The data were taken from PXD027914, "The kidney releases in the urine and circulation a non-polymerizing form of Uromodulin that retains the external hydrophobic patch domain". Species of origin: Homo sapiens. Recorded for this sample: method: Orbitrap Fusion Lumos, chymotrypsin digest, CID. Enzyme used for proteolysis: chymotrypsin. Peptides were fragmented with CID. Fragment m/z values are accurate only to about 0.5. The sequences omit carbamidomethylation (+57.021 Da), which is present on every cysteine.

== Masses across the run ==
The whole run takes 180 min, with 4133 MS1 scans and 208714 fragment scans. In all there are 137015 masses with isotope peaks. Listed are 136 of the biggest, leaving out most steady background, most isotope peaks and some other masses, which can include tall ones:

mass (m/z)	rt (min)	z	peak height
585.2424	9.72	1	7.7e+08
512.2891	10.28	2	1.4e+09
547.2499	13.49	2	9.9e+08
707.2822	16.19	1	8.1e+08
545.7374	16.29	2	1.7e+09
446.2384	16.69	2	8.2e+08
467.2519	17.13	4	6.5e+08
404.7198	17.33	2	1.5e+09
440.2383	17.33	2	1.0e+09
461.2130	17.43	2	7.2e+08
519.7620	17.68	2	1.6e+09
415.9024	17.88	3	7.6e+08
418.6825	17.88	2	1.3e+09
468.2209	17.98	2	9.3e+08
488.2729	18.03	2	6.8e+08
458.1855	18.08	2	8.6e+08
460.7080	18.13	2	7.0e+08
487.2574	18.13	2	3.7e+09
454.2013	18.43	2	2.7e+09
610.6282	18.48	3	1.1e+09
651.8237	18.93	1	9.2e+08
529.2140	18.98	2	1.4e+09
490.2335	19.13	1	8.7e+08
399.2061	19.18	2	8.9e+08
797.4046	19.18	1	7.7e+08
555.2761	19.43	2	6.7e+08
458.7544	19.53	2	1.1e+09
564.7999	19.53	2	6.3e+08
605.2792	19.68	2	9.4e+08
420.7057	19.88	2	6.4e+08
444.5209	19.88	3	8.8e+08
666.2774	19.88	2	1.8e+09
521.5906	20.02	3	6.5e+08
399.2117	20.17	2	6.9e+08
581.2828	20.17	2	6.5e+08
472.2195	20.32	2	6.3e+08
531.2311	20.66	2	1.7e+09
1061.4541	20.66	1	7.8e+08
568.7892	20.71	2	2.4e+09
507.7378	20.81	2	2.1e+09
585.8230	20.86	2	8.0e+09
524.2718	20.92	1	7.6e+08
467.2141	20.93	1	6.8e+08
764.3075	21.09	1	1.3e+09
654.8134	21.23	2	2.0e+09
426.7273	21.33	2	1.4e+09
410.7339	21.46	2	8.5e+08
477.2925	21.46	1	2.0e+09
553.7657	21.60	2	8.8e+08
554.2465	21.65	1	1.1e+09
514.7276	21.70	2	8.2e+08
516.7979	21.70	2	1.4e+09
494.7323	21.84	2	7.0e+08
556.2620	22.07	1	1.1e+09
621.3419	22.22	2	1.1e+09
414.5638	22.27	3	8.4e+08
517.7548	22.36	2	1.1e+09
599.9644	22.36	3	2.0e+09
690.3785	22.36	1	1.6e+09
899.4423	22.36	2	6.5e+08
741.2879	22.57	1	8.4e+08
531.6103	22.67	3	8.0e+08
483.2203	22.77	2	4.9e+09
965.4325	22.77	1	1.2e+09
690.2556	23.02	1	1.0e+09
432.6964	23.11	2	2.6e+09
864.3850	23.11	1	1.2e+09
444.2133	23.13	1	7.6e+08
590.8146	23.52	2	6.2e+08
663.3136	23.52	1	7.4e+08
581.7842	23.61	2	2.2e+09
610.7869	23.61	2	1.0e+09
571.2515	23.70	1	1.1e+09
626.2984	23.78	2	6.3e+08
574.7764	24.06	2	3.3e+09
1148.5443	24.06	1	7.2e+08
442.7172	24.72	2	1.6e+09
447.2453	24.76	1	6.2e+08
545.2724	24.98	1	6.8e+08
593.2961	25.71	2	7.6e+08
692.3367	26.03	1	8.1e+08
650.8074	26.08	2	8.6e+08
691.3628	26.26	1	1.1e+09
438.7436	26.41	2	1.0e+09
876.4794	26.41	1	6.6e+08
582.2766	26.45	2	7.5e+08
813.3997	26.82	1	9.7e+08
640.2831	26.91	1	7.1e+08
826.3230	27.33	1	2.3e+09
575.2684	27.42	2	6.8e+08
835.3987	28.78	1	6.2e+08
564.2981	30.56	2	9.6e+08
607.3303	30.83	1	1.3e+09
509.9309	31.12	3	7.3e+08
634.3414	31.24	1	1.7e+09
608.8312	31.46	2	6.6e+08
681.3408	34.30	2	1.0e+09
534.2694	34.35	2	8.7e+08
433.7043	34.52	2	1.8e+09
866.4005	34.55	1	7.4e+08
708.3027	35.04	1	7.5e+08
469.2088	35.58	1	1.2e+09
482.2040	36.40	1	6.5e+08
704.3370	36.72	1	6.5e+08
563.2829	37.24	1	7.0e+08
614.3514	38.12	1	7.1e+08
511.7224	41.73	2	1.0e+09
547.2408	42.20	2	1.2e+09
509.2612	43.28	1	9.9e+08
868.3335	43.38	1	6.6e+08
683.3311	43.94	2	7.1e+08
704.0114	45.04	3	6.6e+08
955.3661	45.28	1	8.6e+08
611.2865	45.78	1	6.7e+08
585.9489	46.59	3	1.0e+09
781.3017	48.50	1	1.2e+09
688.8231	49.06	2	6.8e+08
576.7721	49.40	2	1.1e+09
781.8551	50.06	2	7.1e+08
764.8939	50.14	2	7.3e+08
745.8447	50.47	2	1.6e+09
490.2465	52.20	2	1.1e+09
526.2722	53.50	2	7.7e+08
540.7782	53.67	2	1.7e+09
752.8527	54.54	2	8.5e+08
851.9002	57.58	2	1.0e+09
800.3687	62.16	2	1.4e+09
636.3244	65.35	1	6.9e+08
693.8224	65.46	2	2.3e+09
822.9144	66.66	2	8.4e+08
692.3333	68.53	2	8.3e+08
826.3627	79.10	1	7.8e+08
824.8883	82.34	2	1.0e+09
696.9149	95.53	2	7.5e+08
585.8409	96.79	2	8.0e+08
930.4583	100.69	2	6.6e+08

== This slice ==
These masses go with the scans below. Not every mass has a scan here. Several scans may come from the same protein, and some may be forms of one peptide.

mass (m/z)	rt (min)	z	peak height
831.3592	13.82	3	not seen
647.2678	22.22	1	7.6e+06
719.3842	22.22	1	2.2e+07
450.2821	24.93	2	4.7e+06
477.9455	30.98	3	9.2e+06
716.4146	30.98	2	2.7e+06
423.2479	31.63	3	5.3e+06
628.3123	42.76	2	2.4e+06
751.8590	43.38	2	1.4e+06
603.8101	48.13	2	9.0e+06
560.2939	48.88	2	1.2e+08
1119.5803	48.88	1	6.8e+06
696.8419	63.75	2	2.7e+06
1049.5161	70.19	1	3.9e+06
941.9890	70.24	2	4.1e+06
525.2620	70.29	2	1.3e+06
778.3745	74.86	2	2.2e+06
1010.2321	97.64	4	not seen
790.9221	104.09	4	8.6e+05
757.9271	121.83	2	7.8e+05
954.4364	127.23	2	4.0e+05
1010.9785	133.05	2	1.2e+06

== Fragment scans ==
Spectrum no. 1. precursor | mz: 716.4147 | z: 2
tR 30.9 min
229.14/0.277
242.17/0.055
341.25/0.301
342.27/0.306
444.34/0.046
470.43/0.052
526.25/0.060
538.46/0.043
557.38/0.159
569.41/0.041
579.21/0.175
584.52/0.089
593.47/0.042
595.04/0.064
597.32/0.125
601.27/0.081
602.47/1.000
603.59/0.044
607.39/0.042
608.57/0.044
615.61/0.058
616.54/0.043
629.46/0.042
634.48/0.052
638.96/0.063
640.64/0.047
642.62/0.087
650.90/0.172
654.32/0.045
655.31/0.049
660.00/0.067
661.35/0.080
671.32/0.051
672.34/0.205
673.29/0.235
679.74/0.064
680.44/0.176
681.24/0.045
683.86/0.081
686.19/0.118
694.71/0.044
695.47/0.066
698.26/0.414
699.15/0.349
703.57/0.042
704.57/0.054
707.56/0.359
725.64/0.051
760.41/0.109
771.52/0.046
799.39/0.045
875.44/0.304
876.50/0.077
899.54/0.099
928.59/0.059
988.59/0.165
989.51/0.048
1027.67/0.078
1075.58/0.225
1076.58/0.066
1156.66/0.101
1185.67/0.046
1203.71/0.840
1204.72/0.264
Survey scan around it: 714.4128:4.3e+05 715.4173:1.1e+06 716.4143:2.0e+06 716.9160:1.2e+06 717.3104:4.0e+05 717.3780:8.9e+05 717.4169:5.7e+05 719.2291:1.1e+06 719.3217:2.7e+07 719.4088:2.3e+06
Best candidate: FQEKKVDLSKPL
Posterior probability: 99%
Source protein: 3-mercaptopyruvate sulfurtransferase (MPST, P25325)
Ions assigned:
229.14/0.277 = y2
242.17/0.055 = ?
341.25/0.301 = ?
342.27/0.306 = ?
444.34/0.046 = y4
470.43/0.052 = ?
526.25/0.060 = ?
538.46/0.043 = ?
557.38/0.159 = y5
569.41/0.041 = ?
579.21/0.175 = ?
584.52/0.089 = ?
593.47/0.042 = ?
595.04/0.064 = ?
597.32/0.125 = ?
601.27/0.081 = ?
602.47/1.000 = b10++
603.59/0.044 = ?
607.39/0.042 = ?
608.57/0.044 = ?
615.61/0.058 = ?
616.54/0.043 = ?
629.46/0.042 = ?
634.48/0.052 = ?
638.96/0.063 = ?
640.64/0.047 = ?
642.62/0.087 = ?
650.90/0.172 = b11++
654.32/0.045 = y6-H2O
655.31/0.049 = y6-NH3
660.00/0.067 = ?
661.35/0.080 = b5
671.32/0.051 = ?
672.34/0.205 = y6
673.29/0.235 = ?
679.74/0.064 = ?
680.44/0.176 = ?
681.24/0.045 = ?
683.86/0.081 = ?
686.19/0.118 = ?
694.71/0.044 = ?
695.47/0.066 = ?
698.26/0.414 = ?
699.15/0.349 = ?
703.57/0.042 = ?
704.57/0.054 = ?
707.56/0.359 = p-H2O++
725.64/0.051 = ?
760.41/0.109 = b6
771.52/0.046 = y7
799.39/0.045 = ?
875.44/0.304 = b7
876.50/0.077 = b7 isotope
899.54/0.099 = y8
928.59/0.059 = ?
988.59/0.165 = b8
989.51/0.048 = b8 isotope
1027.67/0.078 = y9
1075.58/0.225 = b9
1076.58/0.066 = b9 isotope
1156.66/0.101 = y10
1185.67/0.046 = b10-H2O
1203.71/0.840 = b10
1204.72/0.264 = b10 isotope

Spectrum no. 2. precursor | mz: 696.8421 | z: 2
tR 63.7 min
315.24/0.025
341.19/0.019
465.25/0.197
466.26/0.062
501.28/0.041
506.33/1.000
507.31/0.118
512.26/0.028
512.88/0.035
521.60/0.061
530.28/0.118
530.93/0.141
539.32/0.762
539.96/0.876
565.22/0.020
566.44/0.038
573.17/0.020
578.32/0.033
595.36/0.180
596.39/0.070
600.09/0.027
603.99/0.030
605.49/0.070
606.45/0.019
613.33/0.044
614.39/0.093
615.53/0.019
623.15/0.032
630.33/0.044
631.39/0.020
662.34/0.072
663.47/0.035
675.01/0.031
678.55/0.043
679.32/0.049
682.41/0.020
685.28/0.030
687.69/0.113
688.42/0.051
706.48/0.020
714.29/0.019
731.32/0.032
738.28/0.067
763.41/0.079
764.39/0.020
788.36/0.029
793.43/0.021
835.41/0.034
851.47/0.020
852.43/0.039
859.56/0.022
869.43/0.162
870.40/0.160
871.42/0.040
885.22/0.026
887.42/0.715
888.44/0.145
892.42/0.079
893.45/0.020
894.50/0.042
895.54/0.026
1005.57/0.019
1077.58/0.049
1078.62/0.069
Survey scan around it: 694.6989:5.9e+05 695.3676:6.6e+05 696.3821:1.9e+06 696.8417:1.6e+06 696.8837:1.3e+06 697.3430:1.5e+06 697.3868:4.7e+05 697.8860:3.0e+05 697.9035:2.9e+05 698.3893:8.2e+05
Best candidate: DASNLETGVPSRF
Posterior probability: 99%
Source protein: Immunoglobulin kappa variable 1-33 (IGKV1-33, P01594)
Ions assigned:
315.24/0.025 = ?
341.19/0.019 = ?
465.25/0.197 = ?
466.26/0.062 = ?
501.28/0.041 = b5
506.33/1.000 = y4
507.31/0.118 = y4 isotope
512.26/0.028 = ?
512.88/0.035 = ?
521.60/0.061 = ?
530.28/0.118 = ?
530.93/0.141 = ?
539.32/0.762 = ?
539.96/0.876 = ?
565.22/0.020 = ?
566.44/0.038 = ?
573.17/0.020 = ?
578.32/0.033 = ?
595.36/0.180 = ?
596.39/0.070 = ?
600.09/0.027 = ?
603.99/0.030 = ?
605.49/0.070 = ?
606.45/0.019 = ?
613.33/0.044 = b6-NH3
614.39/0.093 = b12++
615.53/0.019 = ?
623.15/0.032 = ?
630.33/0.044 = b6
631.39/0.020 = b6 isotope
662.34/0.072 = y6
663.47/0.035 = y6 isotope
675.01/0.031 = ?
678.55/0.043 = ?
679.32/0.049 = ?
682.41/0.020 = ?
685.28/0.030 = ?
687.69/0.113 = p-H2O++
688.42/0.051 = ?
706.48/0.020 = ?
714.29/0.019 = b7-NH3
731.32/0.032 = b7
738.28/0.067 = ?
763.41/0.079 = y7
764.39/0.020 = y7 isotope
788.36/0.029 = b8
793.43/0.021 = ?
835.41/0.034 = ?
851.47/0.020 = ?
852.43/0.039 = ?
859.56/0.022 = ?
869.43/0.162 = b9-H2O
870.40/0.160 = ?
871.42/0.040 = ?
885.22/0.026 = ?
887.42/0.715 = b9
888.44/0.145 = b9 isotope
892.42/0.079 = y8
893.45/0.020 = y8 isotope
894.50/0.042 = ?
895.54/0.026 = ?
1005.57/0.019 = ?
1077.58/0.049 = ?
1078.62/0.069 = ?

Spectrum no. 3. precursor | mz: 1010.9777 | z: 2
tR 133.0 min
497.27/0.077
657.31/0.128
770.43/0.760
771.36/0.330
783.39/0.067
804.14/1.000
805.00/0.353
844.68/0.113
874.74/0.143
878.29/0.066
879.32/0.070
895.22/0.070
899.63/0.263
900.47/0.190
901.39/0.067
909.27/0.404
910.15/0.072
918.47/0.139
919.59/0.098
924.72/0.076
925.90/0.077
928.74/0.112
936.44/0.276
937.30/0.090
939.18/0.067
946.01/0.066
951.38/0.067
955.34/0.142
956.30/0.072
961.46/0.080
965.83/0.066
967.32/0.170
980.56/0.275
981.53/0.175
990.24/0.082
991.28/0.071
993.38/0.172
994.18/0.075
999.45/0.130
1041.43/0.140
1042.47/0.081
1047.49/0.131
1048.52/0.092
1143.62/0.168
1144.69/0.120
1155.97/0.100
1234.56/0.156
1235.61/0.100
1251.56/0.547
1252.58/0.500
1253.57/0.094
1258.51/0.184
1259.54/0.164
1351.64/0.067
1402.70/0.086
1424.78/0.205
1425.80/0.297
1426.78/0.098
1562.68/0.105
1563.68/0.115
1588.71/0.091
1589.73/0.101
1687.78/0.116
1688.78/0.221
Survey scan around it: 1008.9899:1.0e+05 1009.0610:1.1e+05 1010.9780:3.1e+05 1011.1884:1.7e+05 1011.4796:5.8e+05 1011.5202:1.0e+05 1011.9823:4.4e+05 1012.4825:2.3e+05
Best candidate: LCGKPDVPIYDGSWVEW
Posterior probability: 99%
Source protein: 3-mercaptopyruvate sulfurtransferase (MPST, P25325)
Ions assigned:
497.27/0.077 = ?
657.31/0.128 = ?
770.43/0.760 = b7
771.36/0.330 = b7 isotope
783.39/0.067 = ?
804.14/1.000 = ?
805.00/0.353 = ?
844.68/0.113 = ?
874.74/0.143 = ?
878.29/0.066 = y7
879.32/0.070 = ?
895.22/0.070 = ?
899.63/0.263 = ?
900.47/0.190 = ?
901.39/0.067 = ?
909.27/0.404 = b16++
910.15/0.072 = ?
918.47/0.139 = ?
919.59/0.098 = ?
924.72/0.076 = ?
925.90/0.077 = ?
928.74/0.112 = ?
936.44/0.276 = ?
937.30/0.090 = ?
939.18/0.067 = ?
946.01/0.066 = ?
951.38/0.067 = ?
955.34/0.142 = ?
956.30/0.072 = ?
961.46/0.080 = ?
965.83/0.066 = ?
967.32/0.170 = ?
980.56/0.275 = b9
981.53/0.175 = b9 isotope
990.24/0.082 = ?
991.28/0.071 = ?
993.38/0.172 = ?
994.18/0.075 = ?
999.45/0.130 = ?
1041.43/0.140 = y8
1042.47/0.081 = y8 isotope
1047.49/0.131 = ?
1048.52/0.092 = ?
1143.62/0.168 = b10
1144.69/0.120 = b10 isotope
1155.97/0.100 = ?
1234.56/0.156 = ?
1235.61/0.100 = ?
1251.56/0.547 = y10
1252.58/0.500 = y10 isotope
1253.57/0.094 = ?
1258.51/0.184 = b11
1259.54/0.164 = b11 isotope
1351.64/0.067 = ?
1402.70/0.086 = b13
1424.78/0.205 = ?
1425.80/0.297 = ?
1426.78/0.098 = ?
1562.68/0.105 = y13
1563.68/0.115 = y13 isotope
1588.71/0.091 = b14
1589.73/0.101 = b14 isotope
1687.78/0.116 = b15
1688.78/0.221 = ?

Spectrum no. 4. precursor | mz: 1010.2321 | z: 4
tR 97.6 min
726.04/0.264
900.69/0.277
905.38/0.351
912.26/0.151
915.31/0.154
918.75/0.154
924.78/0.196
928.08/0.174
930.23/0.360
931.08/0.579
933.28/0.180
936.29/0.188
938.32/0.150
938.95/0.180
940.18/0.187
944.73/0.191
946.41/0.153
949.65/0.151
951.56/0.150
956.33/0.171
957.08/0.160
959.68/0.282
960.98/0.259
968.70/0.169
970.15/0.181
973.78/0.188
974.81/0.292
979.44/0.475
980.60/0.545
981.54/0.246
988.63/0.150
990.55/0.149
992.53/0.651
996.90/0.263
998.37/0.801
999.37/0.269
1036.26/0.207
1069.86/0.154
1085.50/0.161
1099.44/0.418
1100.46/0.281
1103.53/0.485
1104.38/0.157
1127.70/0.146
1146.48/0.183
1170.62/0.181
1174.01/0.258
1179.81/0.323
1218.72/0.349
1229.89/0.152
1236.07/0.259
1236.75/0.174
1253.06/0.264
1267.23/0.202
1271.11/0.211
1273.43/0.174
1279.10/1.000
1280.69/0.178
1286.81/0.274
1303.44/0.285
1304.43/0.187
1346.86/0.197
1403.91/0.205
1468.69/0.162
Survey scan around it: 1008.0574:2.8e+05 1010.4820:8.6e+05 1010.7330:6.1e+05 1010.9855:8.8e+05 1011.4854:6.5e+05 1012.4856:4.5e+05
Best candidate: not identified

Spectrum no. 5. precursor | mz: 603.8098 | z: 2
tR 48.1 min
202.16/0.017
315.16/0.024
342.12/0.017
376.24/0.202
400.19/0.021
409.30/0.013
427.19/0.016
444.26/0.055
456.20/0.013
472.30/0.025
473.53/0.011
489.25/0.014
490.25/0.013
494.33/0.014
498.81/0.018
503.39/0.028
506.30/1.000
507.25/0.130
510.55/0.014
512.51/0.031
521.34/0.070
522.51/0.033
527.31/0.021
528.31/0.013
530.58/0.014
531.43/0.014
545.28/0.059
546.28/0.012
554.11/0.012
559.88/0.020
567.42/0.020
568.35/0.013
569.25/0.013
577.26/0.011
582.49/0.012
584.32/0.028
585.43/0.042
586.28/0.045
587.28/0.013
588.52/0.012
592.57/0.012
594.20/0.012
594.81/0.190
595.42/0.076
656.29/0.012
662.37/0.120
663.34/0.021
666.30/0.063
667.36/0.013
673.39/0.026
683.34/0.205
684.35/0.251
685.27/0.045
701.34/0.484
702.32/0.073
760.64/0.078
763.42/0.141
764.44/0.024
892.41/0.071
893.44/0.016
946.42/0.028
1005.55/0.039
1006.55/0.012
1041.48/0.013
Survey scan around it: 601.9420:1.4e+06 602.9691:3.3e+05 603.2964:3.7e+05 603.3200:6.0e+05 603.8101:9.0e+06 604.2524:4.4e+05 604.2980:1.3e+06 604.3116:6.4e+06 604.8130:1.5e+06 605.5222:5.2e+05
Relative to scan 2, the neutral mass is about 186.06 Da lighter. Recurring here: that scan's y4, y6, y7 and y8. Moved by the same mass: scan 2's b5 to 315.16 (b3 here), b6 to 444.26 (b4 here), b7 to 545.28 (b5 here), b9 to 701.34 (b7 here).
Best candidate: SNLETGVPSRF
Posterior probability: 99%
Source protein: Immunoglobulin kappa variable 1-33 (IGKV1-33, P01594)
Ions assigned:
202.16/0.017 = ?
315.16/0.024 = b3
342.12/0.017 = ?
376.24/0.202 = ?
400.19/0.021 = ?
409.30/0.013 = ?
427.19/0.016 = ?
444.26/0.055 = b4
456.20/0.013 = ?
472.30/0.025 = ?
473.53/0.011 = ?
489.25/0.014 = ?
490.25/0.013 = ?
494.33/0.014 = ?
498.81/0.018 = ?
503.39/0.028 = y9++
506.30/1.000 = y4
507.25/0.130 = y4 isotope
510.55/0.014 = ?
512.51/0.031 = ?
521.34/0.070 = ?
522.51/0.033 = ?
527.31/0.021 = b5-H2O
528.31/0.013 = ?
530.58/0.014 = ?
531.43/0.014 = ?
545.28/0.059 = b5
546.28/0.012 = b5 isotope
554.11/0.012 = ?
559.88/0.020 = ?
567.42/0.020 = ?
568.35/0.013 = ?
569.25/0.013 = ?
577.26/0.011 = ?
582.49/0.012 = ?
584.32/0.028 = b6-H2O
585.43/0.042 = ?
586.28/0.045 = ?
587.28/0.013 = ?
588.52/0.012 = ?
592.57/0.012 = ?
594.20/0.012 = ?
594.81/0.190 = p-H2O++
595.42/0.076 = ?
656.29/0.012 = ?
662.37/0.120 = y6
663.34/0.021 = y6 isotope
666.30/0.063 = ?
667.36/0.013 = ?
673.39/0.026 = a7
683.34/0.205 = b7-H2O
684.35/0.251 = b7-NH3
685.27/0.045 = b7-NH3 isotope
701.34/0.484 = b7
702.32/0.073 = b7 isotope
760.64/0.078 = ?
763.42/0.141 = y7
764.44/0.024 = y7 isotope
892.41/0.071 = y8
893.44/0.016 = y8 isotope
946.42/0.028 = ?
1005.55/0.039 = y9
1006.55/0.012 = y9 isotope
1041.48/0.013 = ?

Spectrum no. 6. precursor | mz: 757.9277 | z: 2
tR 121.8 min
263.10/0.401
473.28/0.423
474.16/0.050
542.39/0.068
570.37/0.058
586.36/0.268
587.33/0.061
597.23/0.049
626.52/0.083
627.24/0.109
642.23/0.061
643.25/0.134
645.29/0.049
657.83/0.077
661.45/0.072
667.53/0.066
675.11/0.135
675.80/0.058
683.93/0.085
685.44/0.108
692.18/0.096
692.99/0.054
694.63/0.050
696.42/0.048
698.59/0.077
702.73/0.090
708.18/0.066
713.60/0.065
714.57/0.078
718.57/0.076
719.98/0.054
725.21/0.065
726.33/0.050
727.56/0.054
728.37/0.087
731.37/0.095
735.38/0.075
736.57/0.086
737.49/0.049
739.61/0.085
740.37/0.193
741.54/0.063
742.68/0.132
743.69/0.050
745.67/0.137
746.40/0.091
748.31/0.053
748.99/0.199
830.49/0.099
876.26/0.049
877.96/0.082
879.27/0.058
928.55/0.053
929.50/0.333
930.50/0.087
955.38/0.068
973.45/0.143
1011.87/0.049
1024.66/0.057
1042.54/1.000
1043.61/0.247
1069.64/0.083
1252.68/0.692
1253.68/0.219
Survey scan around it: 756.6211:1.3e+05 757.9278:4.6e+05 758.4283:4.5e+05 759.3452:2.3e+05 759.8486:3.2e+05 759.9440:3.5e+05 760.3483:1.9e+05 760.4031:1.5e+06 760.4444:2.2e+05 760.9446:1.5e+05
Best candidate: STEKPSTVVLPLPF
Posterior probability: 99%
Source protein: Podocin (NPHS2, Q9NP85)
Ions assigned:
263.10/0.401 = y2
473.28/0.423 = y4
474.16/0.050 = y4 isotope
542.39/0.068 = ?
570.37/0.058 = ?
586.36/0.268 = y5
587.33/0.061 = y5 isotope
597.23/0.049 = ?
626.52/0.083 = ?
627.24/0.109 = ?
642.23/0.061 = ?
643.25/0.134 = ?
645.29/0.049 = ?
657.83/0.077 = ?
661.45/0.072 = ?
667.53/0.066 = ?
675.11/0.135 = ?
675.80/0.058 = ?
683.93/0.085 = ?
685.44/0.108 = y6
692.18/0.096 = ?
692.99/0.054 = ?
694.63/0.050 = ?
696.42/0.048 = ?
698.59/0.077 = ?
702.73/0.090 = ?
708.18/0.066 = ?
713.60/0.065 = ?
714.57/0.078 = y13++
718.57/0.076 = ?
719.98/0.054 = ?
725.21/0.065 = ?
726.33/0.050 = ?
727.56/0.054 = ?
728.37/0.087 = ?
731.37/0.095 = b7
735.38/0.075 = ?
736.57/0.086 = ?
737.49/0.049 = ?
739.61/0.085 = ?
740.37/0.193 = ?
741.54/0.063 = ?
742.68/0.132 = ?
743.69/0.050 = ?
745.67/0.137 = ?
746.40/0.091 = ?
748.31/0.053 = ?
748.99/0.199 = p-H2O++
830.49/0.099 = b8
876.26/0.049 = ?
877.96/0.082 = ?
879.27/0.058 = ?
928.55/0.053 = ?
929.50/0.333 = b9
930.50/0.087 = b9 isotope
955.38/0.068 = ?
973.45/0.143 = ?
1011.87/0.049 = ?
1024.66/0.057 = b10-H2O
1042.54/1.000 = b10
1043.61/0.247 = b10 isotope
1069.64/0.083 = y10
1252.68/0.692 = b12
1253.68/0.219 = b12 isotope

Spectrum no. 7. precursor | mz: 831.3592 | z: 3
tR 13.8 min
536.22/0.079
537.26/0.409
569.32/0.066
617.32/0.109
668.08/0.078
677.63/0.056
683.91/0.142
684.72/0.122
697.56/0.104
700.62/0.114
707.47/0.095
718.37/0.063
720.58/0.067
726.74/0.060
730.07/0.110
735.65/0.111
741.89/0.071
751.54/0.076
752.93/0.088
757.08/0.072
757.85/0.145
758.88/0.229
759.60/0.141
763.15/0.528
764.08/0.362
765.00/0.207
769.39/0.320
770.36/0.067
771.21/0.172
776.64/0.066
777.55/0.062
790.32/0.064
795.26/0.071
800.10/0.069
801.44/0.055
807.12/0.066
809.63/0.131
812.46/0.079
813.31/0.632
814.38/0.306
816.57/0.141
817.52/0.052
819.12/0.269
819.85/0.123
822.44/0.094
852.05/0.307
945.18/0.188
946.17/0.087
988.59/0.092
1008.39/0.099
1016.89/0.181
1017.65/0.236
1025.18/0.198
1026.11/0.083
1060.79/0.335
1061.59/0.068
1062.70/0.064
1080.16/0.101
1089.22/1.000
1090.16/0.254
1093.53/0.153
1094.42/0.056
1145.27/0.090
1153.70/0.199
Best candidate: ASSSGYAPYPGGGEGWGGNGVGDDLY via the M+2 peak
Posterior probability: 50%
Source protein: Ryanodine receptor 3 (RYR3, Q15413), if the peptide is right
Ions assigned:
536.22/0.079 = ?
537.26/0.409 = ?
569.32/0.066 = ?
617.32/0.109 = ?
668.08/0.078 = ?
677.63/0.056 = ?
683.91/0.142 = ?
684.72/0.122 = ?
697.56/0.104 = ?
700.62/0.114 = ?
707.47/0.095 = ?
718.37/0.063 = ?
720.58/0.067 = ?
726.74/0.060 = ?
730.07/0.110 = ?
735.65/0.111 = ?
741.89/0.071 = ?
751.54/0.076 = ?
752.93/0.088 = ?
757.08/0.072 = ?
757.85/0.145 = ?
758.88/0.229 = ?
759.60/0.141 = ?
763.15/0.528 = b16++
764.08/0.362 = ?
765.00/0.207 = ?
769.39/0.320 = ?
770.36/0.067 = ?
771.21/0.172 = ?
776.64/0.066 = ?
777.55/0.062 = ?
790.32/0.064 = ?
795.26/0.071 = ?
800.10/0.069 = ?
801.44/0.055 = ?
807.12/0.066 = ?
809.63/0.131 = ?
812.46/0.079 = ?
813.31/0.632 = ?
814.38/0.306 = ?
816.57/0.141 = ?
817.52/0.052 = ?
819.12/0.269 = ?
819.85/0.123 = b18++
822.44/0.094 = ?
852.05/0.307 = ?
945.18/0.188 = ?
946.17/0.087 = ?
988.59/0.092 = ?
1008.39/0.099 = ?
1016.89/0.181 = ?
1017.65/0.236 = ?
1025.18/0.198 = ?
1026.11/0.083 = ?
1060.79/0.335 = ?
1061.59/0.068 = ?
1062.70/0.064 = ?
1080.16/0.101 = ?
1089.22/1.000 = ?
1090.16/0.254 = ?
1093.53/0.153 = ?
1094.42/0.056 = ?
1145.27/0.090 = ?
1153.70/0.199 = ?

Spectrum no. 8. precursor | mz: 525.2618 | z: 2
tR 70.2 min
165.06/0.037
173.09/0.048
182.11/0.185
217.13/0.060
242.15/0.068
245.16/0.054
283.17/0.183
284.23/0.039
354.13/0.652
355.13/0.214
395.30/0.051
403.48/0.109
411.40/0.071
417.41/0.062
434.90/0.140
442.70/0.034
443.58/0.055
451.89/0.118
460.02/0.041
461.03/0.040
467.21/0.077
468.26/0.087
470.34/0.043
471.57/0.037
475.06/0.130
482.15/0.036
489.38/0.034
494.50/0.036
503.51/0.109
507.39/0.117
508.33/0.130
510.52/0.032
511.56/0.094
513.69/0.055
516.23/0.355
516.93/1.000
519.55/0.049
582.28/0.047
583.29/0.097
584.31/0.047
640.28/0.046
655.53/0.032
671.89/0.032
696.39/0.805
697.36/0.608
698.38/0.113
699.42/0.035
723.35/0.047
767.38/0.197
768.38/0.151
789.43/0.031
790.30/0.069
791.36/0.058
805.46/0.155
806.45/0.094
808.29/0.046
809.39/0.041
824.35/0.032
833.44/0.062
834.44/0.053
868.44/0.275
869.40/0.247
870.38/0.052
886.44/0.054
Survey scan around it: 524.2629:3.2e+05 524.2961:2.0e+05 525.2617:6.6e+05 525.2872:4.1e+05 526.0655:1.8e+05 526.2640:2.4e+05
Best candidate: LQPEDIATY
Posterior probability: 99%
Source protein: Immunoglobulin kappa variable 1-33 (IGKV1-33, P01594)
Ions assigned:
165.06/0.037 = ?
173.09/0.048 = ?
182.11/0.185 = y1
217.13/0.060 = ?
242.15/0.068 = b2
245.16/0.054 = ?
283.17/0.183 = y2
284.23/0.039 = ?
354.13/0.652 = y3
355.13/0.214 = y3 isotope
395.30/0.051 = ?
403.48/0.109 = ?
411.40/0.071 = ?
417.41/0.062 = ?
434.90/0.140 = ?
442.70/0.034 = ?
443.58/0.055 = ?
451.89/0.118 = ?
460.02/0.041 = ?
461.03/0.040 = ?
467.21/0.077 = y4
468.26/0.087 = b4
470.34/0.043 = ?
471.57/0.037 = ?
475.06/0.130 = ?
482.15/0.036 = ?
489.38/0.034 = ?
494.50/0.036 = ?
503.51/0.109 = ?
507.39/0.117 = ?
508.33/0.130 = ?
510.52/0.032 = ?
511.56/0.094 = ?
513.69/0.055 = ?
516.23/0.355 = p-H2O++
516.93/1.000 = ?
519.55/0.049 = ?
582.28/0.047 = y5
583.29/0.097 = b5
584.31/0.047 = b5 isotope
640.28/0.046 = ?
655.53/0.032 = ?
671.89/0.032 = ?
696.39/0.805 = b6
697.36/0.608 = ?
698.38/0.113 = ?
699.42/0.035 = ?
723.35/0.047 = ?
767.38/0.197 = b7
768.38/0.151 = ?
789.43/0.031 = ?
790.30/0.069 = y7-H2O
791.36/0.058 = ?
805.46/0.155 = ?
806.45/0.094 = ?
808.29/0.046 = y7
809.39/0.041 = ?
824.35/0.032 = ?
833.44/0.062 = ?
834.44/0.053 = ?
868.44/0.275 = b8
869.40/0.247 = ?
870.38/0.052 = ?
886.44/0.054 = ?

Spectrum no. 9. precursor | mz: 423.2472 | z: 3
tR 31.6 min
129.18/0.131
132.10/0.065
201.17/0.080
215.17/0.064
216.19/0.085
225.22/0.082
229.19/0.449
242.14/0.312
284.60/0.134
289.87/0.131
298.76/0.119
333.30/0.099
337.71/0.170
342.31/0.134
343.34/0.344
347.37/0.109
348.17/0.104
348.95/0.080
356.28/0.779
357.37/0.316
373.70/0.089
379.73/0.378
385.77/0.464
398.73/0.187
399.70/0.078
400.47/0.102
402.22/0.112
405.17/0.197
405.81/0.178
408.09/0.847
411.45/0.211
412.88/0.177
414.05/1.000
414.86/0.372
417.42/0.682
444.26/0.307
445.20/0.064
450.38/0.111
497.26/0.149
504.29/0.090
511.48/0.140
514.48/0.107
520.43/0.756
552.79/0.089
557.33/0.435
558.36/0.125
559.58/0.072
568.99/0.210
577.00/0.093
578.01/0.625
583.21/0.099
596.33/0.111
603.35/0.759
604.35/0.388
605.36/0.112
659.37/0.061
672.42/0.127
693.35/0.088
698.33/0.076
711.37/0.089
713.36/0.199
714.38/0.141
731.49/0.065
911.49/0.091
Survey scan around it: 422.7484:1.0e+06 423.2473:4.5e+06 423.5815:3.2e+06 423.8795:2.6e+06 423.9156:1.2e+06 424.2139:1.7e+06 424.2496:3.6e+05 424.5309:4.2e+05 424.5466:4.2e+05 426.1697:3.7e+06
Relative to scan 1, the neutral mass is about 164.10 Da lighter. The peaks in common include that scan's y2, y4, y5 and y6. Moved by the same mass, divided by the ion's charge: that scan's b5 to 497.26 (b4 here), b6 to 596.33 (b5 here), b7 to 711.37 (b6 here), b9 to 911.49 (b8 here), b10++ to 520.43 (b9++ here).
Best candidate: [Gln->pyro-Glu]-QEKKVDLSKPL
Posterior probability: 99%
Source protein: 3-mercaptopyruvate sulfurtransferase (MPST, P25325)
Ions assigned:
129.18/0.131 = ?
132.10/0.065 = y1
201.17/0.080 = ?
215.17/0.064 = ?
216.19/0.085 = ?
225.22/0.082 = ?
229.19/0.449 = y2
242.14/0.312 = ?
284.60/0.134 = ?
289.87/0.131 = b5-H2O++
298.76/0.119 = b5++
333.30/0.099 = ?
337.71/0.170 = ?
342.31/0.134 = ?
343.34/0.344 = y9+++
347.37/0.109 = b6-H2O++ or b9+++
348.17/0.104 = ?
348.95/0.080 = ?
356.28/0.779 = b6++
357.37/0.316 = ?
373.70/0.089 = ?
379.73/0.378 = b10+++
385.77/0.464 = ?
398.73/0.187 = ?
399.70/0.078 = ?
400.47/0.102 = ?
402.22/0.112 = ?
405.17/0.197 = ?
405.81/0.178 = ?
408.09/0.847 = ?
411.45/0.211 = ?
412.88/0.177 = b7++
414.05/1.000 = ?
414.86/0.372 = ?
417.42/0.682 = p-H2O+++
444.26/0.307 = y4
445.20/0.064 = y4 isotope
450.38/0.111 = y8++
497.26/0.149 = b4
504.29/0.090 = ?
511.48/0.140 = b9-H2O++
514.48/0.107 = y9++
520.43/0.756 = b9++
552.79/0.089 = ?
557.33/0.435 = y5
558.36/0.125 = y5 isotope
559.58/0.072 = ?
568.99/0.210 = b10++
577.00/0.093 = ?
578.01/0.625 = ?
583.21/0.099 = ?
596.33/0.111 = b5
603.35/0.759 = ?
604.35/0.388 = ?
605.36/0.112 = ?
659.37/0.061 = ?
672.42/0.127 = y6
693.35/0.088 = b6-H2O
698.33/0.076 = ?
711.37/0.089 = b6
713.36/0.199 = ?
714.38/0.141 = ?
731.49/0.065 = ?
911.49/0.091 = b8

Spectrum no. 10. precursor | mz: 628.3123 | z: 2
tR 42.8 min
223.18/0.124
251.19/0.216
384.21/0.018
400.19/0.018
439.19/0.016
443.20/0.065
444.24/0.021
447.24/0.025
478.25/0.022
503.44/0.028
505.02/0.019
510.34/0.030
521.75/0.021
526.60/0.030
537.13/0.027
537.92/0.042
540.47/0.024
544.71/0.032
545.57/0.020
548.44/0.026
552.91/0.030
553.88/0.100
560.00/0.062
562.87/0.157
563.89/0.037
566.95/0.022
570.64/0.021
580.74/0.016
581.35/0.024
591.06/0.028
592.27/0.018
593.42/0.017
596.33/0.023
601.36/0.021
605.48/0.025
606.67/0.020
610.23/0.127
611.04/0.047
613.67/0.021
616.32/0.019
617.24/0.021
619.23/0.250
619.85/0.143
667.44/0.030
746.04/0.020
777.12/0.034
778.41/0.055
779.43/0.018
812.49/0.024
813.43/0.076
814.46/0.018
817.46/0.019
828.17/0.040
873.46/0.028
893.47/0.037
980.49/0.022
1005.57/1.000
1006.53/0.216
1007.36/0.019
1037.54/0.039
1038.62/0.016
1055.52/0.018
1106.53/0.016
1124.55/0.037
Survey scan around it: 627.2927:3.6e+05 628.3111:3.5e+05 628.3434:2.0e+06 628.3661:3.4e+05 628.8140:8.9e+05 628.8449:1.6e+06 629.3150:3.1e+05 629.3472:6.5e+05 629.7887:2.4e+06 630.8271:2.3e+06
Best candidate: TVTHPEIDSGSL
Posterior probability: 99%
Ions assigned:
223.18/0.124 = ?
251.19/0.216 = ?
384.21/0.018 = ?
400.19/0.018 = ?
439.19/0.016 = ?
443.20/0.065 = ?
444.24/0.021 = ?
447.24/0.025 = ?
478.25/0.022 = y5
503.44/0.028 = ?
505.02/0.019 = ?
510.34/0.030 = ?
521.75/0.021 = ?
526.60/0.030 = ?
537.13/0.027 = ?
537.92/0.042 = ?
540.47/0.024 = ?
544.71/0.032 = ?
545.57/0.020 = ?
548.44/0.026 = ?
552.91/0.030 = ?
553.88/0.100 = b11-H2O++
560.00/0.062 = ?
562.87/0.157 = b11++
563.89/0.037 = ?
566.95/0.022 = ?
570.64/0.021 = ?
580.74/0.016 = ?
581.35/0.024 = ?
591.06/0.028 = ?
592.27/0.018 = ?
593.42/0.017 = ?
596.33/0.023 = ?
601.36/0.021 = ?
605.48/0.025 = ?
606.67/0.020 = ?
610.23/0.127 = ?
611.04/0.047 = ?
613.67/0.021 = ?
616.32/0.019 = ?
617.24/0.021 = ?
619.23/0.250 = p-H2O++
619.85/0.143 = ?
667.44/0.030 = ?
746.04/0.020 = ?
777.12/0.034 = ?
778.41/0.055 = b7
779.43/0.018 = b7 isotope
812.49/0.024 = ?
813.43/0.076 = ?
814.46/0.018 = ?
817.46/0.019 = ?
828.17/0.040 = ?
873.46/0.028 = ?
893.47/0.037 = b8
980.49/0.022 = b9
1005.57/1.000 = ?
1006.53/0.216 = ?
1007.36/0.019 = ?
1037.54/0.039 = ?
1038.62/0.016 = ?
1055.52/0.018 = ?
1106.53/0.016 = ?
1124.55/0.037 = b11

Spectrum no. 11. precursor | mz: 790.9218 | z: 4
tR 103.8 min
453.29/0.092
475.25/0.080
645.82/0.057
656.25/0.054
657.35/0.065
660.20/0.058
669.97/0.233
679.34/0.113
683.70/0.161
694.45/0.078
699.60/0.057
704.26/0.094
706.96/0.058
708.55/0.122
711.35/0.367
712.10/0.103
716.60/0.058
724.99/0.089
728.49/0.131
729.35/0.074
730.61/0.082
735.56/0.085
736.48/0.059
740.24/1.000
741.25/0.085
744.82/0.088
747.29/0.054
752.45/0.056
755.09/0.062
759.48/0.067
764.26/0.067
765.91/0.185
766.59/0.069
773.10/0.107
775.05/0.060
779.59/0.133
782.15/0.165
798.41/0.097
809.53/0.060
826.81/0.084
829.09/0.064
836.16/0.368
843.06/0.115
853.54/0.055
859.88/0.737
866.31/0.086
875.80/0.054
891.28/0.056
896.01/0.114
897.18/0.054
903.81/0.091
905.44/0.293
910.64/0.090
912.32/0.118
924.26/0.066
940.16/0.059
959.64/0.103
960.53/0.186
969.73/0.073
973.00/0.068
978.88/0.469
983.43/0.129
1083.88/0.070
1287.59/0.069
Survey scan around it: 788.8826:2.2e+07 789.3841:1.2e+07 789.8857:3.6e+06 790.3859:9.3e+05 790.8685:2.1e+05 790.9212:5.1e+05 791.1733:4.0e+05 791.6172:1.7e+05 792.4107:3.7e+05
Best candidate: CWQKERAERPKFEQIVGILDKM[Oxidation]IRN
Posterior probability: 75%
Ions assigned:
453.29/0.092 = y7++
475.25/0.080 = b3
645.82/0.057 = ?
656.25/0.054 = ?
657.35/0.065 = ?
660.20/0.058 = ?
669.97/0.233 = ?
679.34/0.113 = ?
683.70/0.161 = ?
694.45/0.078 = ?
699.60/0.057 = ?
704.26/0.094 = a5
706.96/0.058 = ?
708.55/0.122 = y12++
711.35/0.367 = ?
712.10/0.103 = ?
716.60/0.058 = ?
724.99/0.089 = ?
728.49/0.131 = ?
729.35/0.074 = ?
730.61/0.082 = ?
735.56/0.085 = b11++
736.48/0.059 = ?
740.24/1.000 = ?
741.25/0.085 = ?
744.82/0.088 = ?
747.29/0.054 = ?
752.45/0.056 = ?
755.09/0.062 = ?
759.48/0.067 = ?
764.26/0.067 = ?
765.91/0.185 = ?
766.59/0.069 = ?
773.10/0.107 = y13++
775.05/0.060 = ?
779.59/0.133 = ?
782.15/0.165 = ?
798.41/0.097 = ?
809.53/0.060 = ?
826.81/0.084 = ?
829.09/0.064 = ?
836.16/0.368 = ?
843.06/0.115 = ?
853.54/0.055 = ?
859.88/0.737 = ?
866.31/0.086 = ?
875.80/0.054 = ?
891.28/0.056 = ?
896.01/0.114 = ?
897.18/0.054 = ?
903.81/0.091 = ?
905.44/0.293 = y7
910.64/0.090 = y15++
912.32/0.118 = ?
924.26/0.066 = ?
940.16/0.059 = ?
959.64/0.103 = ?
960.53/0.186 = ?
969.73/0.073 = ?
973.00/0.068 = ?
978.88/0.469 = ?
983.43/0.129 = ?
1083.88/0.070 = ?
1287.59/0.069 = y11

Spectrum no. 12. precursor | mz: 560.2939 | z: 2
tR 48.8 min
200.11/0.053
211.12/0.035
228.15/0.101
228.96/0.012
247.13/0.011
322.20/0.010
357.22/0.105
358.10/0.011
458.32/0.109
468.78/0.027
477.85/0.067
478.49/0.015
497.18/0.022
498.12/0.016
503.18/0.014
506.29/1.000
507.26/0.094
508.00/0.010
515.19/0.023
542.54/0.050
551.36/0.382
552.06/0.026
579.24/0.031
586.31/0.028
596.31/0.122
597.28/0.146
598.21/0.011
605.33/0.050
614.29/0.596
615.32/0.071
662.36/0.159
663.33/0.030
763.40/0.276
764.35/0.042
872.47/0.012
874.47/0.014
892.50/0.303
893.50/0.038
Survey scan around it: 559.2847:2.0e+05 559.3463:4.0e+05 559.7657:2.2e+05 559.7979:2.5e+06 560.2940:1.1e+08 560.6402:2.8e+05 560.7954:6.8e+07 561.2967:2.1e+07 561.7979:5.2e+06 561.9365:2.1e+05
Relative to scan 5, this peptide measures about 87.03 Da lighter. Shared peaks include scan 5's y4, y6, y7 and y8. Shifted by that mass: scan 5's b3 to 228.15 (b2 here), b4 to 357.22 (b3 here), b5 to 458.32 (b4 here), b7 to 614.29 (b6 here).
Best candidate: NLETGVPSRF
Posterior probability: 99%
Source protein: Immunoglobulin kappa variable 1-33 (IGKV1-33, P01594)
Ions assigned:
200.11/0.053 = a2
211.12/0.035 = b2-NH3
228.15/0.101 = b2
228.96/0.012 = ?
247.13/0.011 = ?
322.20/0.010 = y2
357.22/0.105 = b3
358.10/0.011 = b3 isotope
458.32/0.109 = b4
468.78/0.027 = ?
477.85/0.067 = b9++
478.49/0.015 = ?
497.18/0.022 = b5-H2O
498.12/0.016 = ?
503.18/0.014 = ?
506.29/1.000 = y4
507.26/0.094 = y4 isotope
508.00/0.010 = ?
515.19/0.023 = b5
542.54/0.050 = ?
551.36/0.382 = p-H2O++
552.06/0.026 = ?
579.24/0.031 = ?
586.31/0.028 = a6
596.31/0.122 = b6-H2O
597.28/0.146 = b6-NH3
598.21/0.011 = b6-NH3 isotope
605.33/0.050 = y5
614.29/0.596 = b6
615.32/0.071 = b6 isotope
662.36/0.159 = y6
663.33/0.030 = y6 isotope
763.40/0.276 = y7
764.35/0.042 = y7 isotope
872.47/0.012 = ?
874.47/0.014 = y8-H2O
892.50/0.303 = y8
893.50/0.038 = y8 isotope

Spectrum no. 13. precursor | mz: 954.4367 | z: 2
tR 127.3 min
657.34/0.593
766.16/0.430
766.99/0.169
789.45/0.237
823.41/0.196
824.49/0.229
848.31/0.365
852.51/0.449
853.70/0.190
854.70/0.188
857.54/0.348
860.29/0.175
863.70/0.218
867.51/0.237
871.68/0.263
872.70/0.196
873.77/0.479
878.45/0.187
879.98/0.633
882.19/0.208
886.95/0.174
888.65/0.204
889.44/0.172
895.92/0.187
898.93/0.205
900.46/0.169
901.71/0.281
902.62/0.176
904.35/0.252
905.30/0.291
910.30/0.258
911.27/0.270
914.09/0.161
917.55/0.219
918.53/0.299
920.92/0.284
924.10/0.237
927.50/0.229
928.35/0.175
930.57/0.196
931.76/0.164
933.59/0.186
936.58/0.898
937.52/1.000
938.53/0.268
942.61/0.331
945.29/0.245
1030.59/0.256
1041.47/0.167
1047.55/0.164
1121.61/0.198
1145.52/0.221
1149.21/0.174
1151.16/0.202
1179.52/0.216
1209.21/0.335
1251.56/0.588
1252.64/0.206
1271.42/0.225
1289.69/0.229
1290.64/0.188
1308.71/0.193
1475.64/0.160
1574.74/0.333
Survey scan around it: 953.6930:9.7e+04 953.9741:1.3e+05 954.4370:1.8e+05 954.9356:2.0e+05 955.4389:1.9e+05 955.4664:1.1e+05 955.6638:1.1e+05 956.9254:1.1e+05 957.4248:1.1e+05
Relative to scan 3, the neutral mass is about 113.08 Da lighter. The peaks in common include scan 3's y7, y8 and y10. Moved by the same mass: scan 3's b7 to 657.34 (b6 here), b9 to 867.51 (b8 here), b10 to 1030.59 (b9 here), b11 to 1145.52 (b10 here), b13 to 1289.69 (b12 here).
Best candidate: CGKPDVPIYDGSWVEW
Posterior probability: 99%
Source protein: 3-mercaptopyruvate sulfurtransferase (MPST, P25325)
Ions assigned:
657.34/0.593 = b6
766.16/0.430 = ?
766.99/0.169 = ?
789.45/0.237 = ?
823.41/0.196 = ?
824.49/0.229 = ?
848.31/0.365 = ?
852.51/0.449 = b15++
853.70/0.190 = ?
854.70/0.188 = ?
857.54/0.348 = ?
860.29/0.175 = ?
863.70/0.218 = ?
867.51/0.237 = b8
871.68/0.263 = ?
872.70/0.196 = ?
873.77/0.479 = ?
878.45/0.187 = y7
879.98/0.633 = ?
882.19/0.208 = ?
886.95/0.174 = ?
888.65/0.204 = ?
889.44/0.172 = ?
895.92/0.187 = ?
898.93/0.205 = ?
900.46/0.169 = ?
901.71/0.281 = ?
902.62/0.176 = ?
904.35/0.252 = ?
905.30/0.291 = ?
910.30/0.258 = ?
911.27/0.270 = ?
914.09/0.161 = ?
917.55/0.219 = ?
918.53/0.299 = ?
920.92/0.284 = ?
924.10/0.237 = ?
927.50/0.229 = ?
928.35/0.175 = ?
930.57/0.196 = ?
931.76/0.164 = ?
933.59/0.186 = ?
936.58/0.898 = ?
937.52/1.000 = ?
938.53/0.268 = ?
942.61/0.331 = ?
945.29/0.245 = ?
1030.59/0.256 = b9
1041.47/0.167 = y8
1047.55/0.164 = ?
1121.61/0.198 = ?
1145.52/0.221 = b10
1149.21/0.174 = ?
1151.16/0.202 = ?
1179.52/0.216 = ?
1209.21/0.335 = ?
1251.56/0.588 = y10
1252.64/0.206 = y10 isotope
1271.42/0.225 = ?
1289.69/0.229 = b12
1290.64/0.188 = b12 isotope
1308.71/0.193 = ?
1475.64/0.160 = b13
1574.74/0.333 = b14

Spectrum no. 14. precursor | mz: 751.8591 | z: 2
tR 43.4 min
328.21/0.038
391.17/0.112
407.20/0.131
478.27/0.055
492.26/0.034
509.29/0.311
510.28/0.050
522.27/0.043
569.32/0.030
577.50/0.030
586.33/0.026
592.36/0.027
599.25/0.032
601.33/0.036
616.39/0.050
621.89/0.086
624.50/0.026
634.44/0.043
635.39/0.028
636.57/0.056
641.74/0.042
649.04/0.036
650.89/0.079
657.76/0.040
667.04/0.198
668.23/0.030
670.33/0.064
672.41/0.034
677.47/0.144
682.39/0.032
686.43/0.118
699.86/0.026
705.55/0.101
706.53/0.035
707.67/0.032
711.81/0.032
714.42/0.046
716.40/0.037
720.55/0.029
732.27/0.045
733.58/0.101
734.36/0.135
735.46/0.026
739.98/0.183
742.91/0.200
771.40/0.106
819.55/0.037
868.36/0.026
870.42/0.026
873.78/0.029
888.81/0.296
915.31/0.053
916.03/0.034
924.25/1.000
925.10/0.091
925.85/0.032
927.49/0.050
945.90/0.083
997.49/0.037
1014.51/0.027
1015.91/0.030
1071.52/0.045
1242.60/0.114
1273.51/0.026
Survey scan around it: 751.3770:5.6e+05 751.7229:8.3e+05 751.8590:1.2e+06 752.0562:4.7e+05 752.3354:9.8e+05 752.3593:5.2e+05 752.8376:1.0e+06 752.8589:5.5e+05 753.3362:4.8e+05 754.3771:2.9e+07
Best candidate: VATCGSGVTACHVAL
Posterior probability: 99%
Source protein: 3-mercaptopyruvate sulfurtransferase (MPST, P25325)
Ions assigned:
328.21/0.038 = ?
391.17/0.112 = ?
407.20/0.131 = ?
478.27/0.055 = ?
492.26/0.034 = ?
509.29/0.311 = ?
510.28/0.050 = ?
522.27/0.043 = ?
569.32/0.030 = ?
577.50/0.030 = ?
586.33/0.026 = ?
592.36/0.027 = ?
599.25/0.032 = y5
601.33/0.036 = ?
616.39/0.050 = ?
621.89/0.086 = ?
624.50/0.026 = ?
634.44/0.043 = ?
635.39/0.028 = ?
636.57/0.056 = ?
641.74/0.042 = ?
649.04/0.036 = ?
650.89/0.079 = ?
657.76/0.040 = ?
667.04/0.198 = y13++
668.23/0.030 = ?
670.33/0.064 = y6
672.41/0.034 = ?
677.47/0.144 = b14-H2O++
682.39/0.032 = ?
686.43/0.118 = b14++
699.86/0.026 = ?
705.55/0.101 = ?
706.53/0.035 = ?
707.67/0.032 = ?
711.81/0.032 = ?
714.42/0.046 = b8-H2O
716.40/0.037 = ?
720.55/0.029 = ?
732.27/0.045 = b8
733.58/0.101 = ?
734.36/0.135 = ?
735.46/0.026 = ?
739.98/0.183 = ?
742.91/0.200 = p-H2O++
771.40/0.106 = y7
819.55/0.037 = ?
868.36/0.026 = ?
870.42/0.026 = y8
873.78/0.029 = ?
888.81/0.296 = ?
915.31/0.053 = ?
916.03/0.034 = ?
924.25/1.000 = ?
925.10/0.091 = ?
925.85/0.032 = ?
927.49/0.050 = y9
945.90/0.083 = ?
997.49/0.037 = ?
1014.51/0.027 = y10
1015.91/0.030 = ?
1071.52/0.045 = y11
1242.60/0.114 = ?
1273.51/0.026 = ?

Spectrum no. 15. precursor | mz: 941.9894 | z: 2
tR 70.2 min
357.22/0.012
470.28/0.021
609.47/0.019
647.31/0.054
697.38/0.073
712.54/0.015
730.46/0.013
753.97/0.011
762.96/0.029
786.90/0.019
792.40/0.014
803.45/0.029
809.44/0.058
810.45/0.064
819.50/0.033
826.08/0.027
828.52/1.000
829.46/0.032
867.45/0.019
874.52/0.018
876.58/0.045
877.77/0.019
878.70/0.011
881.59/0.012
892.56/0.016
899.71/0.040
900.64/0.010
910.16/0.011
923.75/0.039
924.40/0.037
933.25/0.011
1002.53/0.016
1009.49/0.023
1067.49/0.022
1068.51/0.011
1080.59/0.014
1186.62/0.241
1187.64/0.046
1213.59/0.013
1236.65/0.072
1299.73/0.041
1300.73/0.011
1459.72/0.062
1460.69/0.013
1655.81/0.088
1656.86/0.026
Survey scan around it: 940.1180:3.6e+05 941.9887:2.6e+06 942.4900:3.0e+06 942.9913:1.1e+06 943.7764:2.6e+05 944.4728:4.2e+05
Best candidate: VQPVCLPSGAARPSETTL
Posterior probability: 99%
Source protein: Coagulation factor XII (F12, P00748)
Ions assigned:
357.22/0.012 = ?
470.28/0.021 = ?
609.47/0.019 = ?
647.31/0.054 = y6
697.38/0.073 = b6
712.54/0.015 = ?
730.46/0.013 = ?
753.97/0.011 = ?
762.96/0.029 = ?
786.90/0.019 = ?
792.40/0.014 = ?
803.45/0.029 = y7
809.44/0.058 = ?
810.45/0.064 = ?
819.50/0.033 = y16-H2O++
826.08/0.027 = b16++
828.52/1.000 = y16++
829.46/0.032 = ?
867.45/0.019 = ?
874.52/0.018 = ?
876.58/0.045 = b17++
877.77/0.019 = ?
878.70/0.011 = ?
881.59/0.012 = ?
892.56/0.016 = ?
899.71/0.040 = ?
900.64/0.010 = ?
910.16/0.011 = ?
923.75/0.039 = ?
924.40/0.037 = ?
933.25/0.011 = ?
1002.53/0.016 = ?
1009.49/0.023 = b10
1067.49/0.022 = ?
1068.51/0.011 = ?
1080.59/0.014 = b11
1186.62/0.241 = y12
1187.64/0.046 = y12 isotope
1213.59/0.013 = ?
1236.65/0.072 = b12
1299.73/0.041 = y13
1300.73/0.011 = y13 isotope
1459.72/0.062 = y14
1460.69/0.013 = y14 isotope
1655.81/0.088 = y16
1656.86/0.026 = y16 isotope

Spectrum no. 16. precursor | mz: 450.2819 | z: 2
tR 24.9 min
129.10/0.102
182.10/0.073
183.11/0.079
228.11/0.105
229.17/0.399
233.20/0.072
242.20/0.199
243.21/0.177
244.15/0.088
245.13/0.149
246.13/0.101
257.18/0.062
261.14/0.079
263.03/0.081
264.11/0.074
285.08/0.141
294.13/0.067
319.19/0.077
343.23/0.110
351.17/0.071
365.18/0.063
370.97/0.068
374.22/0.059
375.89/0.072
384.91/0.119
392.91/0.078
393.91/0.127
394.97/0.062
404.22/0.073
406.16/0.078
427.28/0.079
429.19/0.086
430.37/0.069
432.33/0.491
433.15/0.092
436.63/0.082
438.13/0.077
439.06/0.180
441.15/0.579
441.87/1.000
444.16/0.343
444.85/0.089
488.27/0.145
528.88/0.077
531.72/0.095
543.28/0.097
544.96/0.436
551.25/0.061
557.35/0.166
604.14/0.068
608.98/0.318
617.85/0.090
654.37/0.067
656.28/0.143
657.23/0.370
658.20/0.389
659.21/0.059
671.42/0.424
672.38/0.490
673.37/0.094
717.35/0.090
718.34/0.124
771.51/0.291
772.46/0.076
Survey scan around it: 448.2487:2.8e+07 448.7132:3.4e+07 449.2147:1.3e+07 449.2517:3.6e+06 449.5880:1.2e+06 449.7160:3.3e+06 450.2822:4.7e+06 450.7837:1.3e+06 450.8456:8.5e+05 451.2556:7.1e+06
Compared with scan 1, this peptide measures about 532.27 Da lighter. Recurring here: scan 1's y2, y4, y5, y6 and y7. Shifted by that mass, divided by the ion's charge: scan 1's b6 to 228.11 (b2 here), b7 to 343.23 (b3 here), b9 to 543.28 (b5 here), b10 to 671.42 (b6 here), b11++ to 384.91 (b7++ here).
Best candidate: KVDLSKPL
Posterior probability: 99%
Source protein: 3-mercaptopyruvate sulfurtransferase (MPST, P25325)
Ions assigned:
129.10/0.102 = ?
182.10/0.073 = ?
183.11/0.079 = ?
228.11/0.105 = b2
229.17/0.399 = y2
233.20/0.072 = ?
242.20/0.199 = ?
243.21/0.177 = ?
244.15/0.088 = ?
245.13/0.149 = ?
246.13/0.101 = ?
257.18/0.062 = ?
261.14/0.079 = ?
263.03/0.081 = ?
264.11/0.074 = ?
285.08/0.141 = ?
294.13/0.067 = ?
319.19/0.077 = ?
343.23/0.110 = b3
351.17/0.071 = ?
365.18/0.063 = ?
370.97/0.068 = ?
374.22/0.059 = ?
375.89/0.072 = ?
384.91/0.119 = b7++
392.91/0.078 = ?
393.91/0.127 = ?
394.97/0.062 = ?
404.22/0.073 = ?
406.16/0.078 = ?
427.28/0.079 = y4-NH3
429.19/0.086 = ?
430.37/0.069 = ?
432.33/0.491 = ?
433.15/0.092 = ?
436.63/0.082 = ?
438.13/0.077 = ?
439.06/0.180 = ?
441.15/0.579 = p-H2O++
441.87/1.000 = ?
444.16/0.343 = y4
444.85/0.089 = ?
488.27/0.145 = ?
528.88/0.077 = ?
531.72/0.095 = ?
543.28/0.097 = b5
544.96/0.436 = ?
551.25/0.061 = ?
557.35/0.166 = y5
604.14/0.068 = ?
608.98/0.318 = ?
617.85/0.090 = ?
654.37/0.067 = ?
656.28/0.143 = ?
657.23/0.370 = ?
658.20/0.389 = ?
659.21/0.059 = ?
671.42/0.424 = b6
672.38/0.490 = y6
673.37/0.094 = y6 isotope
717.35/0.090 = ?
718.34/0.124 = ?
771.51/0.291 = y7
772.46/0.076 = y7 isotope

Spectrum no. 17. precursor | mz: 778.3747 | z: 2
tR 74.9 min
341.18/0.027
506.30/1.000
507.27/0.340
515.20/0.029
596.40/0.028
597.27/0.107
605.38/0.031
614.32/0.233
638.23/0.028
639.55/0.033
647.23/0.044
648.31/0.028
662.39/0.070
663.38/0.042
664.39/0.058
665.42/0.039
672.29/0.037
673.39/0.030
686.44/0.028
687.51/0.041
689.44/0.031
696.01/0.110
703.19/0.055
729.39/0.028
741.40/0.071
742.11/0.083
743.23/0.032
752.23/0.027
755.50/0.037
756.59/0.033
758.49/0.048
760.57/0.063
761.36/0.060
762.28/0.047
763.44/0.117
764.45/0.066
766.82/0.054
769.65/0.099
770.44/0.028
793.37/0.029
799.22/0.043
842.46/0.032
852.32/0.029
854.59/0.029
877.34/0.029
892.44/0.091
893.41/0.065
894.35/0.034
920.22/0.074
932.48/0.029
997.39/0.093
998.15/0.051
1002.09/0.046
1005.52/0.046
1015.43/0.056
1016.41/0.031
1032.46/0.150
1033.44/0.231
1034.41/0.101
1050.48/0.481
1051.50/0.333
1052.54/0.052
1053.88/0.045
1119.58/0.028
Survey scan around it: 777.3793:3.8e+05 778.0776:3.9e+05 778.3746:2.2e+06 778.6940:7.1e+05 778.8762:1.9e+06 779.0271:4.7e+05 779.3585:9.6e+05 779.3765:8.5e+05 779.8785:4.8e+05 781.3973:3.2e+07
Relative to scan 2, this peptide measures about 163.07 Da heavier. Recurring here: scan 2's y4, y6, y7 and y8. Shifted by that mass, divided by the ion's charge: that scan's b5 to 664.39 (b6 here), b6 to 793.37 (b7 here), b9 to 1050.48 (b10 here), b12++ to 696.01 (b13++ here).
Best candidate: YDASNLETGVPSRF
Posterior probability: 99%
Source protein: Immunoglobulin kappa variable 1-33 (IGKV1-33, P01594)
Ions assigned:
341.18/0.027 = ?
506.30/1.000 = y4
507.27/0.340 = y4 isotope
515.20/0.029 = ?
596.40/0.028 = ?
597.27/0.107 = ?
605.38/0.031 = y5
614.32/0.233 = ?
638.23/0.028 = ?
639.55/0.033 = ?
647.23/0.044 = b6-NH3
648.31/0.028 = ?
662.39/0.070 = y6
663.38/0.042 = ?
664.39/0.058 = b6
665.42/0.039 = ?
672.29/0.037 = ?
673.39/0.030 = ?
686.44/0.028 = ?
687.51/0.041 = ?
689.44/0.031 = ?
696.01/0.110 = b13++
703.19/0.055 = ?
729.39/0.028 = ?
741.40/0.071 = ?
742.11/0.083 = ?
743.23/0.032 = ?
752.23/0.027 = ?
755.50/0.037 = ?
756.59/0.033 = ?
758.49/0.048 = ?
760.57/0.063 = ?
761.36/0.060 = ?
762.28/0.047 = ?
763.44/0.117 = y7
764.45/0.066 = y7 isotope
766.82/0.054 = ?
769.65/0.099 = p-H2O++
770.44/0.028 = ?
793.37/0.029 = b7
799.22/0.043 = ?
842.46/0.032 = ?
852.32/0.029 = ?
854.59/0.029 = ?
877.34/0.029 = b8-NH3
892.44/0.091 = y8
893.41/0.065 = y8 isotope
894.35/0.034 = ?
920.22/0.074 = ?
932.48/0.029 = ?
997.39/0.093 = ?
998.15/0.051 = ?
1002.09/0.046 = ?
1005.52/0.046 = y9
1015.43/0.056 = ?
1016.41/0.031 = ?
1032.46/0.150 = b10-H2O
1033.44/0.231 = b10-NH3
1034.41/0.101 = b10-NH3 isotope
1050.48/0.481 = b10
1051.50/0.333 = b10 isotope
1052.54/0.052 = ?
1053.88/0.045 = ?
1119.58/0.028 = ?

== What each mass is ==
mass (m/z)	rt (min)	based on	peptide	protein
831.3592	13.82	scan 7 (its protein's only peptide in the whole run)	ASSSGYAPYPGGGEGWGGNGVGDDLY via the M+2 peak (uncertain)	RYR3, if the peptide is right (rests on one peptide)
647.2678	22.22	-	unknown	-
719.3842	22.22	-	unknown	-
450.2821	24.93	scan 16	KVDLSKPL	MPST
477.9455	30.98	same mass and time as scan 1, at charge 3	FQEKKVDLSKPL	MPST
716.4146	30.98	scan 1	FQEKKVDLSKPL	MPST
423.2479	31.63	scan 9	[Gln->pyro-Glu]-QEKKVDLSKPL	MPST
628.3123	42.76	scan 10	TVTHPEIDSGSL	-
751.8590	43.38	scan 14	VATCGSGVTACHVAL	MPST
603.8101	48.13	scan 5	SNLETGVPSRF	IGKV1-33
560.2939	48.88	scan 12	NLETGVPSRF	IGKV1-33
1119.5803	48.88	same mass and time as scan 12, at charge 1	NLETGVPSRF	IGKV1-33
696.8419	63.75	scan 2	DASNLETGVPSRF	IGKV1-33
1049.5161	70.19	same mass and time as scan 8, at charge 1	LQPEDIATY	IGKV1-33
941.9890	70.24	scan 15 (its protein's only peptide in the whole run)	VQPVCLPSGAARPSETTL	F12 (rests on one peptide)
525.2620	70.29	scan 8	LQPEDIATY	IGKV1-33
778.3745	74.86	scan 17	YDASNLETGVPSRF	IGKV1-33
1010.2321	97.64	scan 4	unknown	-
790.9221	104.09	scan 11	CWQKERAERPKFEQIVGILDKM[Oxidation]IRN (uncertain)	-
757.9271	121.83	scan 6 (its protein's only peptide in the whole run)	STEKPSTVVLPLPF	NPHS2 (rests on one peptide)
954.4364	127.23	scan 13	CGKPDVPIYDGSWVEW	MPST
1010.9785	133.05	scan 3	LCGKPDVPIYDGSWVEW	MPST

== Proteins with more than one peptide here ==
- Scans 1, 3, 9, 13, 14 and 16: 6 peptides of 3-mercaptopyruvate sulfurtransferase (MPST, P25325). These scans cover residues 233-259 and 263-279 of its 297 residues.
- Scans 2, 5, 8, 12 and 17: 5 peptides of Immunoglobulin kappa variable 1-33 (IGKV1-33, P01594). These scans cover residues 71-84 and 100-108 of its 117 residues.